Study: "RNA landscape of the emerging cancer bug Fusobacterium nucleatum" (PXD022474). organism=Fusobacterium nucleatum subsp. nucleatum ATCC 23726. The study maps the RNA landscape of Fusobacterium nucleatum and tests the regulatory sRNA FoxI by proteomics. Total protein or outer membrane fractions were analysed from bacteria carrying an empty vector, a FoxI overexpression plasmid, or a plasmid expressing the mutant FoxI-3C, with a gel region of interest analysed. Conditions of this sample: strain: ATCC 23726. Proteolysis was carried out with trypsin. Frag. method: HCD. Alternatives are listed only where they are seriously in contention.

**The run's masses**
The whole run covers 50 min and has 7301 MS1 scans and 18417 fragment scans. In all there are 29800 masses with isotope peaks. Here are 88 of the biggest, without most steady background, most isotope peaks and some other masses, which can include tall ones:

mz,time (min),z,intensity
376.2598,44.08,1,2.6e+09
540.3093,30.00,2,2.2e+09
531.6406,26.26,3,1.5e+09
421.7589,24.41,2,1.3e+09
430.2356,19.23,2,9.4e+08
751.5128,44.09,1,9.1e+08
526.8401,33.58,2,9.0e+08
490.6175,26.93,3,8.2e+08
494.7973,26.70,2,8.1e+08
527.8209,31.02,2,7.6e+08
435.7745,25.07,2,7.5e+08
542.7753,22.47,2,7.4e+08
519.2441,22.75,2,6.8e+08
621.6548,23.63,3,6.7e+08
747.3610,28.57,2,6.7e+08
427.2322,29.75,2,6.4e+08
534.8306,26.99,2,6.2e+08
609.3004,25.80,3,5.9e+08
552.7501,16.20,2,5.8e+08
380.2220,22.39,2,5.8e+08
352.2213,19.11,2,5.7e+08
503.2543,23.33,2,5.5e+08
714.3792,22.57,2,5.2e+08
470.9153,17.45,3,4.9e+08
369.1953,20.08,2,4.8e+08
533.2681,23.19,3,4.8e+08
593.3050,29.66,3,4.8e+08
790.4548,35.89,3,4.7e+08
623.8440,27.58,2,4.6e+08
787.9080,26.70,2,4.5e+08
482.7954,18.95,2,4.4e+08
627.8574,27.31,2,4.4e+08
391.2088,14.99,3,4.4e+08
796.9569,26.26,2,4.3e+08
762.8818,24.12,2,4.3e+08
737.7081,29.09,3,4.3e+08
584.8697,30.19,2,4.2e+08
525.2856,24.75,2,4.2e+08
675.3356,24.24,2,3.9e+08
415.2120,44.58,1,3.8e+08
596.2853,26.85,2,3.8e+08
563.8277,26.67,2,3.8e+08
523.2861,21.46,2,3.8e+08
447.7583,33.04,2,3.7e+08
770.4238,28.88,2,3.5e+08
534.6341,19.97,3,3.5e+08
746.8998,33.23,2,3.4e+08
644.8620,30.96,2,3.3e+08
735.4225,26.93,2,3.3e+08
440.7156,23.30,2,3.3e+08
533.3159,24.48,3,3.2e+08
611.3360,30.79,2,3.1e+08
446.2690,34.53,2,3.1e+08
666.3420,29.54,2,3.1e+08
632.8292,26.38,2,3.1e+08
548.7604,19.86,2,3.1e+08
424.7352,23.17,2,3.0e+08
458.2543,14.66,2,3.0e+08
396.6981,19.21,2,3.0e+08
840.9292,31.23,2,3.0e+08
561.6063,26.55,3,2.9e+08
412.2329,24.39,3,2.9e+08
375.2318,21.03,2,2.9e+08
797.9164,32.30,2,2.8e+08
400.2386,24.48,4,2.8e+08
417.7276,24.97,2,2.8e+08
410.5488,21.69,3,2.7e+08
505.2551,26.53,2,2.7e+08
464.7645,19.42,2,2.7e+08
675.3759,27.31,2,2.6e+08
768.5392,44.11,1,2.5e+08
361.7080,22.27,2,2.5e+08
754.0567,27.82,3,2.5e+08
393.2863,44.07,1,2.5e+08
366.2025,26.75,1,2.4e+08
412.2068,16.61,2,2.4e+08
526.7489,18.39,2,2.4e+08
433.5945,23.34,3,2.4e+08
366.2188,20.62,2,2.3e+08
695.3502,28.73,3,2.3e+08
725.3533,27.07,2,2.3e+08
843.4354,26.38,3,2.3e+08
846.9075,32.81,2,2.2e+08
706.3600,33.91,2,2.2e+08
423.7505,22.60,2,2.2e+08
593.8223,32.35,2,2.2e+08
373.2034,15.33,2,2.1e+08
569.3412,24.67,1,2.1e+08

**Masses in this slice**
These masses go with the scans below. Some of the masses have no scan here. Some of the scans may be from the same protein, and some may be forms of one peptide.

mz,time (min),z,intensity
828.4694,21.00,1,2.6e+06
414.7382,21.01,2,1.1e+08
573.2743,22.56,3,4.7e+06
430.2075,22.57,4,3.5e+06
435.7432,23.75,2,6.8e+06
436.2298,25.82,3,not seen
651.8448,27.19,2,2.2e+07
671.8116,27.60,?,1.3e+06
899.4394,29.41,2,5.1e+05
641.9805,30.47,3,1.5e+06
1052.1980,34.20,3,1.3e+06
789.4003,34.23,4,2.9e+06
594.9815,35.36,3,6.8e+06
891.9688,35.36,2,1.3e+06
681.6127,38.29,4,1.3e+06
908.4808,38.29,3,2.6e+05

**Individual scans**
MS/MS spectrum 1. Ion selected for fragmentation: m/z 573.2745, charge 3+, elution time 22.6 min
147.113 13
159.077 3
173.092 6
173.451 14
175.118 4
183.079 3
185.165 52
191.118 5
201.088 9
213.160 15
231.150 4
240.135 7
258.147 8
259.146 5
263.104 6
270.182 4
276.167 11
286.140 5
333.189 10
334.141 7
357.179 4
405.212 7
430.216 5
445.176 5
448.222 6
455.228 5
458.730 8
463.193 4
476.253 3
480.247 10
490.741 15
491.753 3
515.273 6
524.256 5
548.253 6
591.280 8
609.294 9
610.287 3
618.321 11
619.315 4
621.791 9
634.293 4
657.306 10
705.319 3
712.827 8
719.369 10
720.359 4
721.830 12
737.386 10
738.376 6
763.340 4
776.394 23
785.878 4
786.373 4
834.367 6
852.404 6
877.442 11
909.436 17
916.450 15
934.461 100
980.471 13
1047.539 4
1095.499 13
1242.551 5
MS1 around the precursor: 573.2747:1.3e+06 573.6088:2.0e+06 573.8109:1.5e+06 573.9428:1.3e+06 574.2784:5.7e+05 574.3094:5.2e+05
Annotated peaks:
147.11 y1+
480.25 y4+
609.29 y5+
737.39 y6+
852.40 y7+
909.44 y8+
455.23 y8++
980.47 y9+
490.74 y9++
1095.50 y10+
548.25 y10++
1242.55 y11+
621.79 y11++
657.31 y12++
785.88 y14++
524.26 y14+++
276.17 b2+
405.21 b3+
476.25 b4+
721.83 b13++
258.15 y2-H2O+
591.28 y5-H2O+
719.37 y6-H2O+
720.36 y6-NH3+
259.15 b2-NH3+
712.83 b13-H2O++
334.14 internal AFD
786.37 y14++ isotope
Likeliest peptide: FKEAFDAGDKEGFEK (almost certain)
From: Ion-translocating oxidoreductase complex subunit B (rnfB, D5RF75)
Further peaks fit a co-eluting peptide: VIGTGTGLDSAR, 2+, precursor 573.81. Ions: y1+ 175.12, b2+ 213.16, b3+ 270.18, y3+ 333.19, y6+ 618.32, y8+ 776.39, y9+ 877.44, y10+ 934.46

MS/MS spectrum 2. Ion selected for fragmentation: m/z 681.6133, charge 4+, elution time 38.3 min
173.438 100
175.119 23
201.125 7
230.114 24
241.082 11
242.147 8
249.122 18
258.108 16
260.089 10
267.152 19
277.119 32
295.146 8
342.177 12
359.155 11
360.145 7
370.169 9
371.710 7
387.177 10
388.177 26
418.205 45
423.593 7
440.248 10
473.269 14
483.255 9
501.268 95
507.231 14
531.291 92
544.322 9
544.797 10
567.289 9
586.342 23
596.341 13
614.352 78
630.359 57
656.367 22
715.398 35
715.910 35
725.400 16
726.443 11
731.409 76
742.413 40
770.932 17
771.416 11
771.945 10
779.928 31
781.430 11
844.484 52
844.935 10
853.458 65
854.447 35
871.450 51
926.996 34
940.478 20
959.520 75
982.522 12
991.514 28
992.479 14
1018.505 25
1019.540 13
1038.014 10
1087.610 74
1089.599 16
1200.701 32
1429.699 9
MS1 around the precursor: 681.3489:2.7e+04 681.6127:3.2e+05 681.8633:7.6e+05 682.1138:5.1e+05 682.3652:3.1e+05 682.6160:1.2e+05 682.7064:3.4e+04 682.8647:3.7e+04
Annotated peaks:
175.12 y1+
418.21 y3+
531.29 y4+
630.36 y5+
731.41 y6+
844.48 y7+
959.52 y8+
1087.61 y9+
1200.70 y10+
715.40 y12++
779.93 y13++
853.46 y14++
927.00 y15++
991.51 y16++
388.18 b4+
501.27 b5+
614.35 b6+
742.41 b7+
371.71 b7++
871.45 b8+
1018.51 b9+
940.48 b16++
656.37 y11-NH3++
770.93 y13-H2O++
771.42 y13-NH3++
844.94 y14-NH3++
982.52 y16-H2O++
370.17 b4-H2O+
483.26 b5-H2O+
596.34 b6-H2O+
473.27 a5+
201.13 internal TV
230.11 internal TQ
249.12 internal EF-CO
258.11 internal QE
260.09 internal SGD
267.15 internal FF-CO
277.12 internal EF
295.15 internal FF
359.16 internal ETQ
Likeliest peptide: KSGDLLQEFFETQIKDITVLNER (almost certain)
From: Metallo-beta-lactamase domain protein (HMPREF0397_1186, D5RDA1)

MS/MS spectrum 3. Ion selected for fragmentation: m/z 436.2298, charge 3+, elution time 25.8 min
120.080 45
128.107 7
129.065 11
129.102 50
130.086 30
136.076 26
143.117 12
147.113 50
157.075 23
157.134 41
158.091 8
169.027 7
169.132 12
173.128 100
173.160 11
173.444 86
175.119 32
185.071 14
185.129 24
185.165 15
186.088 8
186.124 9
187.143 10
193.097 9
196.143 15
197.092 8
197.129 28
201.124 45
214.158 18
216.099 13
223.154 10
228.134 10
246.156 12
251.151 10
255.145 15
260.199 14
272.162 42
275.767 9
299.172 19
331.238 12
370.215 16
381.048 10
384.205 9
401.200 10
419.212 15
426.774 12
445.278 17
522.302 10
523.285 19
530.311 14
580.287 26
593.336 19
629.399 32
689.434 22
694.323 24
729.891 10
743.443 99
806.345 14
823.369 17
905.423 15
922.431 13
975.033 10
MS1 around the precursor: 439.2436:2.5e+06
Annotated peaks:
175.12 y1+
246.16 y2+
580.29 y5+
694.32 y6+
823.37 y7+
922.43 y8+
201.12 b2+
272.16 b3+
158.09 y1-NH3+
419.21 y3-NH3+
806.35 y7-NH3+
905.42 y8-NH3+
173.13 a2+
Likeliest peptide: TVAIVENGSW[+3.9949]AR (highly likely)
From: Metallo-beta-lactamase domain protein (HMPREF0397_1186, D5RDA1)

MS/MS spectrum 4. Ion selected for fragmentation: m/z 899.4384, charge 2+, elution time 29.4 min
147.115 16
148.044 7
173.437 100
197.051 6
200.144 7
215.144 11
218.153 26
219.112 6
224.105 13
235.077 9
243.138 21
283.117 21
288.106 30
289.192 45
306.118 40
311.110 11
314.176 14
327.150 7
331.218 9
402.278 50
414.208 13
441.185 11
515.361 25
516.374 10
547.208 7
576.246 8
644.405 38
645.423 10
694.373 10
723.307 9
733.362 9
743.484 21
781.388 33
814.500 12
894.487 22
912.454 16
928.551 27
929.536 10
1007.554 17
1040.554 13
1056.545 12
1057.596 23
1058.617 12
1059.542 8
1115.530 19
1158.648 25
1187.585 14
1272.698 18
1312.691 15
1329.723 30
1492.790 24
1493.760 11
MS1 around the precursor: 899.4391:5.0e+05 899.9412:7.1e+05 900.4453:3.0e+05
Annotated peaks:
147.12 y1+
218.15 y2+
289.19 y3+
402.28 y4+
515.36 y5+
644.41 y6+
743.48 y7+
814.50 y8+
928.55 y9+
1057.60 y10+
1158.65 y11+
1272.70 y12+
1329.72 y13+
1492.79 y14+
306.12 b3+
200.14 y2-H2O+
1040.55 y10-NH3+
1312.69 y13-NH3+
288.11 b3-H2O+
576.25 b6-CH4SO+
215.14 internal EI-CO
235.08 internal SM[+15.9949]
243.14 internal EI
283.12 internal M[+15.9949]Y-CO
311.11 internal M[+15.9949]Y
Likeliest peptide: ASM[+15.9949]YGNTENAVEILAAK (almost certain)
From: Metallo-beta-lactamase domain protein (HMPREF0397_1186, D5RDA1)

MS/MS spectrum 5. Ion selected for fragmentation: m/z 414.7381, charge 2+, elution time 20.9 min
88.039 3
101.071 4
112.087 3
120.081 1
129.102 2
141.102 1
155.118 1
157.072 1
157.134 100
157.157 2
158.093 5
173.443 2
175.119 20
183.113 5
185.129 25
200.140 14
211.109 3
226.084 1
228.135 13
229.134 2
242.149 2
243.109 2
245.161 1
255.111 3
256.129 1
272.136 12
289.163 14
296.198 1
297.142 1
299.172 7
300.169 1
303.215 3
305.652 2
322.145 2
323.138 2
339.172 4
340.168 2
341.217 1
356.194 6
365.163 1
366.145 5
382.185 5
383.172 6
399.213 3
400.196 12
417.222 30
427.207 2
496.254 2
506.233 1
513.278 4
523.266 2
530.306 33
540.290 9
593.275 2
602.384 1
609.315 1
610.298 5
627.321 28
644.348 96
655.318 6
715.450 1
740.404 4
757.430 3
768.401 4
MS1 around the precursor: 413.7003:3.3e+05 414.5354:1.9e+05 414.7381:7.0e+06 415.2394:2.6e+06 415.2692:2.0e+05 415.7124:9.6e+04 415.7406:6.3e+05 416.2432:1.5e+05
Annotated peaks:
175.12 y1+
289.16 y2+
417.22 y3+
530.31 y4+
644.35 y5+
757.43 y6+
185.13 b2+
299.17 b3+
158.09 y1-NH3+
272.14 y2-NH3+
399.21 y3-H2O+
400.20 y3-NH3+
513.28 y4-NH3+
627.32 y5-NH3+
740.40 y6-NH3+
157.13 a2+
200.14 internal LN-CO
228.14 internal LN
242.15 internal LQ
243.11 internal QN
341.22 internal LNL
356.19 internal NLQ
101.07 imm. Q
112.09 imm. R-NH3
Likeliest peptide: ALNLQNR (almost certain)
From: Metallo-beta-lactamase domain protein (HMPREF0397_1186, D5RDA1)

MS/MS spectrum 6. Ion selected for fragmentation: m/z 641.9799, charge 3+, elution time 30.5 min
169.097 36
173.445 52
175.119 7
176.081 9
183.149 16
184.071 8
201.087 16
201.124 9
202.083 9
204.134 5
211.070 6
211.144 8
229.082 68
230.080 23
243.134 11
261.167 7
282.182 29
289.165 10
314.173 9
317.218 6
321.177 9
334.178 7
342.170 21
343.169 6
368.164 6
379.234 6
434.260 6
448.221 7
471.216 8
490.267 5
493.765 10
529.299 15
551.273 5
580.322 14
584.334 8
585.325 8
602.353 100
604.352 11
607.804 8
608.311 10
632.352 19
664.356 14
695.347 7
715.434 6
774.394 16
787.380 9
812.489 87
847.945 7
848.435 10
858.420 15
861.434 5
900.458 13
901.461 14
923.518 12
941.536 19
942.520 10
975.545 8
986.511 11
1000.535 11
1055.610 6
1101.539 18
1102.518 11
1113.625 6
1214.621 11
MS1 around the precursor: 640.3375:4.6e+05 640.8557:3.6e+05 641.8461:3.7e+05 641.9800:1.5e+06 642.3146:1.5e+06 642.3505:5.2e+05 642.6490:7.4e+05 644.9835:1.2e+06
Annotated peaks:
175.12 y1+
580.32 y4+
695.35 y5+
858.42 y6+
986.51 y7+
493.77 y7++
1101.54 y8+
551.27 y8++
1214.62 y9+
607.80 y9++
664.36 y10++
774.39 y12++
847.95 y13++
230.08 b2+
202.08 a2+
608.31 y9++ isotope
Likeliest peptide: NDFGYLIDKYDKW[+3.9949]SR (about even); NDFGYIIDKYDKW[+3.9949]SR (about even)
From: Metallo-beta-lactamase domain protein (HMPREF0397_1186, D5RDA1)

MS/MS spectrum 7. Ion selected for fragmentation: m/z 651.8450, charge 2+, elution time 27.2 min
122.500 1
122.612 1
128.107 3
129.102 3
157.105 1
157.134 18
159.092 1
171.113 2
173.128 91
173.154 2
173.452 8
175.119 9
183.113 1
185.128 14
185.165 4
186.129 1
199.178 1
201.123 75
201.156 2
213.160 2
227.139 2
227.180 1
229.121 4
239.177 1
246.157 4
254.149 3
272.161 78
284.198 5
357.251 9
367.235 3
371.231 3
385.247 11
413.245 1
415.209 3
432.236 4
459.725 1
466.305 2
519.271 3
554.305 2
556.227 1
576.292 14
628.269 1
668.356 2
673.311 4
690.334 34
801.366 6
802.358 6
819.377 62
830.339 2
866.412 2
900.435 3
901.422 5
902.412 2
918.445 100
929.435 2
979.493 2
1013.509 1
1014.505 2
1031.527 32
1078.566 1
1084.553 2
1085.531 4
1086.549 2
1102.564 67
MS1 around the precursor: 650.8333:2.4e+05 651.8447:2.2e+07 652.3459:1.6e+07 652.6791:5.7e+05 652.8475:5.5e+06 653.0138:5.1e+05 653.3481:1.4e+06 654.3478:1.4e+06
Against scan 3, this peptide measures about 3.99 Da lighter. The peaks in common include that scan's b2+, b3+, y1+ and y2+. Moved by the same mass: that scan's y5+ to 576.29, y6+ to 690.33, y7+ to 819.38, y8+ to 918.45.
Annotated peaks:
175.12 y1+
246.16 y2+
432.24 y3+
519.27 y4+
576.29 y5+
690.33 y6+
819.38 y7+
918.45 y8+
459.73 y8++
1031.53 y9+
1102.56 y10+
201.12 b2+
272.16 b3+
385.25 b4+
415.21 y3-NH3+
673.31 y6-NH3+
801.37 y7-H2O+
802.36 y7-NH3+
900.44 y8-H2O+
901.42 y8-NH3+
1013.51 y9-H2O+
1014.51 y9-NH3+
1084.55 y10-H2O+
1085.53 y10-NH3+
183.11 b2-H2O+
254.15 b3-H2O+
367.24 b4-H2O+
466.31 b5-H2O+
173.13 a2+
357.25 a4+
157.13 internal AI-CO
171.11 internal VA
185.13 internal AI
185.17 internal IV-CO
213.16 internal IV
284.20 internal VAI
159.09 imm. W
186.13 internal AI isotope
Likeliest peptide: TVAIVENGSWAR (almost certain)
From: Metallo-beta-lactamase domain protein (HMPREF0397_1186, D5RDA1)

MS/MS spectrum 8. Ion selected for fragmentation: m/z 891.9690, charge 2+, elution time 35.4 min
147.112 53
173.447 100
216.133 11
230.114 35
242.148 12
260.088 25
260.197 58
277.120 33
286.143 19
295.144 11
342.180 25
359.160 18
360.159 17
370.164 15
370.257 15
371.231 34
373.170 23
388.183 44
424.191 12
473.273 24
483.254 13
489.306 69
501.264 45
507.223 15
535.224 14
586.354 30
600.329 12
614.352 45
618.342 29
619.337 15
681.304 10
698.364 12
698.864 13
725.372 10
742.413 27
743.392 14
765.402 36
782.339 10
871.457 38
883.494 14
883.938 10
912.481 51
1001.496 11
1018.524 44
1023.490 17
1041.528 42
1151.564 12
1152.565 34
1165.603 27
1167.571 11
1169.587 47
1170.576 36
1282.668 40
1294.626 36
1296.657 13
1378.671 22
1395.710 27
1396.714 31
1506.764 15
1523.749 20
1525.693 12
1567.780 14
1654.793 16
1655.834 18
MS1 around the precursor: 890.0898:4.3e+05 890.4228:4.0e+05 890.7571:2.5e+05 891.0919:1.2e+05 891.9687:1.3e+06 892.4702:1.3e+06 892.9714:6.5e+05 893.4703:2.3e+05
Relative to scan 2, the neutral mass is about 940.50 Da lighter. Shared peaks include scan 2's b4+, b5+, b6+, b7+, b8+ and b9+. Shifted by that mass: that scan's y9+ to 147.11 (y1+ here), y10+ to 260.20 (y2+ here).
Annotated peaks:
147.11 y1+
260.20 y2+
489.31 y4+
618.34 y5+
765.40 y6+
912.48 y7+
1041.53 y8+
1169.59 y9+
1282.67 y10+
1567.78 y13+
216.13 b2+
388.18 b4+
501.26 b5+
614.35 b6+
742.41 b7+
871.46 b8+
1018.52 b9+
1165.60 b10+
1294.63 b11+
1523.75 b13+
371.23 y3-NH3+
600.33 y5-H2O+
1151.56 y9-H2O+
1152.57 y9-NH3+
483.25 b5-H2O+
725.37 b7-NH3+
1001.50 b9-NH3+
1378.67 b12-NH3+
473.27 a5+
586.35 a6+
230.11 internal TQ
242.15 internal LQ
260.09 internal SGD
277.12 internal EF
295.14 internal FF
373.17 internal SGDL
Likeliest peptide: KSGDLLQEFFETQIK (almost certain)
From: Metallo-beta-lactamase domain protein (HMPREF0397_1186, D5RDA1)

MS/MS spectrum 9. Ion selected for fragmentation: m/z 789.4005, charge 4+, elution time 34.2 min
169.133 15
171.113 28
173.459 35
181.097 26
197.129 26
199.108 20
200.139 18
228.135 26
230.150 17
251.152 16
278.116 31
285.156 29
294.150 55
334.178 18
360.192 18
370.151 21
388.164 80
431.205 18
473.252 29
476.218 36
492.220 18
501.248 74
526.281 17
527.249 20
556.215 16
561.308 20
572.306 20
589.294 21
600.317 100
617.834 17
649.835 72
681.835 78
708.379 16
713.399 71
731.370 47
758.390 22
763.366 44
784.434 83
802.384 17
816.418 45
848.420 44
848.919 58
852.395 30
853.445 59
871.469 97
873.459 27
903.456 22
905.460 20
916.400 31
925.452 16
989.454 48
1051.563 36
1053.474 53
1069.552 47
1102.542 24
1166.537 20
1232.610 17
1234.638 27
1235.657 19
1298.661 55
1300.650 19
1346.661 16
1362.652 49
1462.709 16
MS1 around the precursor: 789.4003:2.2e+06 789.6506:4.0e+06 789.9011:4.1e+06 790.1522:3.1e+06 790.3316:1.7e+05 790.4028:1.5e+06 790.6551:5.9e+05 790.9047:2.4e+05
Annotated peaks:
294.15 y2+
556.22 y4+
916.40 y7+
1166.54 y9+
1362.65 y11+
681.84 y11++
763.37 y12++
848.42 y14++
388.16 b3+
501.25 b4+
600.32 b5+
713.40 b6+
784.43 b7+
871.47 b8+
1346.66 b12+
1051.56 b19++
230.15 y2-CH4SO+
852.40 y7-CH4SO+
989.45 y8-CH4SO+
1102.54 y9-CH4SO+
1298.66 y11-CH4SO+
649.84 y11-CH4SO++
731.37 y12-CH4SO++
816.42 y14-CH4SO++
370.15 b3-H2O+
526.28 b10-H2O++
473.25 a4+
169.13 internal PV-CO
171.11 internal LG
181.10 internal PT-H2O
197.13 internal PV
199.11 internal PT
200.14 internal NL-CO
228.14 internal NL
251.15 internal HI
278.12 internal YN
285.16 internal NLG
334.18 internal GIY
360.19 internal YPV
476.22 internal PTYN
848.92 y14++ isotope
Likeliest peptide: YSHIVIASPTYNLGIYPVIHNFVM[+15.9949]DM[+15.9949]K (about even); YSHLVIASPTYNLGIYPVIHNFVM[+15.9949]DM[+15.9949]K (about even)
From: Metallo-beta-lactamase domain protein (HMPREF0397_1186, D5RDA1)

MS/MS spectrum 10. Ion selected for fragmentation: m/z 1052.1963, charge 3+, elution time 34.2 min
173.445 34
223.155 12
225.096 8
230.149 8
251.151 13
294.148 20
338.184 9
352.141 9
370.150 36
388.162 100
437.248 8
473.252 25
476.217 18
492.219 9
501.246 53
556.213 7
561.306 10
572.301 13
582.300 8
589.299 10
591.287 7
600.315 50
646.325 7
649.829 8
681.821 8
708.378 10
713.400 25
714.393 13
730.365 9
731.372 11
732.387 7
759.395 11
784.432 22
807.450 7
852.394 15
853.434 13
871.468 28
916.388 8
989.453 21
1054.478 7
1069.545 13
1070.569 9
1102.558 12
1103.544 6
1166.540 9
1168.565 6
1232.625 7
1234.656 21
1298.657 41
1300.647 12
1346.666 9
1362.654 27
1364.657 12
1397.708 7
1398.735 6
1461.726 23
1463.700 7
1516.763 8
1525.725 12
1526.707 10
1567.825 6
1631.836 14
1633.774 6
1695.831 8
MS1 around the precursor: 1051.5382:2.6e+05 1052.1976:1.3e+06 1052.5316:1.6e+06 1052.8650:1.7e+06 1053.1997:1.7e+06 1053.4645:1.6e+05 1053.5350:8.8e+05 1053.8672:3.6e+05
Annotated peaks:
294.15 y2+
556.21 y4+
916.39 y7+
1166.54 y9+
1362.65 y11+
681.82 y11++
1525.73 y12+
1695.83 y14+
388.16 b3+
501.25 b4+
600.32 b5+
713.40 b6+
784.43 b7+
871.47 b8+
1232.63 b11+
1346.67 b12+
1516.76 b14+
230.15 y2-CH4SO+
852.39 y7-CH4SO+
989.45 y8-CH4SO+
1298.66 y11-CH4SO+
649.83 y11-CH4SO++
1461.73 y12-CH4SO+
1631.84 y14-CH4SO+
370.15 b3-H2O+
582.30 b5-H2O+
473.25 a4+
223.16 internal HI-CO
225.10 internal SH
251.15 internal HI
338.18 internal SHI
437.25 internal SHIV
476.22 internal PTYN
589.30 internal PTYNL
646.33 internal PTYNLG
708.38 internal PVIHNF
Likeliest peptide: YSHIVIASPTYNLGIYPVIHNFVM[+15.9949]DM[+15.9949]K (about even); YSHLVIASPTYNLGIYPVIHNFVM[+15.9949]DM[+15.9949]K (about even)
From: Metallo-beta-lactamase domain protein (HMPREF0397_1186, D5RDA1)

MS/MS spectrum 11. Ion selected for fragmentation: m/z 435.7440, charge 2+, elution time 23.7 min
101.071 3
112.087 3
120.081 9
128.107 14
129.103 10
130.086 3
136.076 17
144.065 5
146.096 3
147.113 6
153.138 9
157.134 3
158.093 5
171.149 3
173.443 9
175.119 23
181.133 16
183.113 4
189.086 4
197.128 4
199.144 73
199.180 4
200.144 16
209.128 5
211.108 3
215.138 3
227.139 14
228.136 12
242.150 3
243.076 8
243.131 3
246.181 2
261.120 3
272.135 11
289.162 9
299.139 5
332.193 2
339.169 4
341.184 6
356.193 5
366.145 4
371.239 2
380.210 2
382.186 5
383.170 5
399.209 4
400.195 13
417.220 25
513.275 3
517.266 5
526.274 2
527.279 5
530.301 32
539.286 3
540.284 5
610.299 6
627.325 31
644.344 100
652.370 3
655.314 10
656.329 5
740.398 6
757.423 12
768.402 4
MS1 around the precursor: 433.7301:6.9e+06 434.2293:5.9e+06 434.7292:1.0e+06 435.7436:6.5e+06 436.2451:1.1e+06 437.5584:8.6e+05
Against scan 5, this peptide measures about 42.01 Da heavier. Recurring here: scan 5's y1+, y2+, y3+, y4+, y5+ and y6+. Moved by the same mass: that scan's b2+ to 227.14, b3+ to 341.18.
Annotated peaks:
175.12 y1+
289.16 y2+
417.22 y3+
530.30 y4+
644.34 y5+
757.42 y6+
227.14 b2+
341.18 b3+
158.09 y1-NH3+
272.14 y2-NH3+
399.21 y3-H2O+
400.20 y3-NH3+
513.28 y4-NH3+
627.33 y5-NH3+
740.40 y6-NH3+
209.13 b2-H2O+
199.14 a2+
228.14 internal LN
242.15 internal LQ
356.19 internal NLQ
101.07 imm. Q
112.09 imm. R-NH3
Likeliest peptide: [+42.0106]-ALNLQNR (highly likely)
From: Metallo-beta-lactamase domain protein (HMPREF0397_1186, D5RDA1)

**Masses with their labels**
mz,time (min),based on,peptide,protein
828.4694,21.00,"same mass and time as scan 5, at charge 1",ALNLQNR,Metallo-beta-lactamase domain protein (D5RDA1)
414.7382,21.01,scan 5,ALNLQNR,Metallo-beta-lactamase domain protein (D5RDA1)
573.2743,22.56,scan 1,FKEAFDAGDKEGFEK,rnfB
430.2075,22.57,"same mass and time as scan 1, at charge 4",FKEAFDAGDKEGFEK,rnfB
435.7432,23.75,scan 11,[+42.0106]-ALNLQNR,Metallo-beta-lactamase domain protein (D5RDA1)
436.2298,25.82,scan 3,TVAIVENGSW[+3.9949]AR,Metallo-beta-lactamase domain protein (D5RDA1)
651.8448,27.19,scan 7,TVAIVENGSWAR,Metallo-beta-lactamase domain protein (D5RDA1)
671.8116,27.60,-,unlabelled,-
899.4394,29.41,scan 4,ASM[+15.9949]YGNTENAVEILAAK,Metallo-beta-lactamase domain protein (D5RDA1)
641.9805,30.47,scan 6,NDFGYLIDKYDKW[+3.9949]SR (I or L uncertain),Metallo-beta-lactamase domain protein (D5RDA1)
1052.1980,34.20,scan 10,YSHIVIASPTYNLGIYPVIHNFVM[+15.9949]DM[+15.9949]K (I or L uncertain),Metallo-beta-lactamase domain protein (D5RDA1)
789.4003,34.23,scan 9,YSHIVIASPTYNLGIYPVIHNFVM[+15.9949]DM[+15.9949]K (I or L uncertain),Metallo-beta-lactamase domain protein (D5RDA1)
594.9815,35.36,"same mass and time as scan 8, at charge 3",KSGDLLQEFFETQIK,Metallo-beta-lactamase domain protein (D5RDA1)
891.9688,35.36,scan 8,KSGDLLQEFFETQIK,Metallo-beta-lactamase domain protein (D5RDA1)
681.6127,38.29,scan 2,KSGDLLQEFFETQIKDITVLNER,Metallo-beta-lactamase domain protein (D5RDA1)
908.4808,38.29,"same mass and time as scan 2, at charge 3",KSGDLLQEFFETQIKDITVLNER,Metallo-beta-lactamase domain protein (D5RDA1)

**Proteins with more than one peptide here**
- Scans 2, 3, 4, 5, 6, 7, 8, 9, 10 and 11: 7 peptides of Metallo-beta-lactamase domain protein (HMPREF0397_1186, D5RDA1). These scans cover residues 237-251, 264-280 and 309-377 of its 405 residues.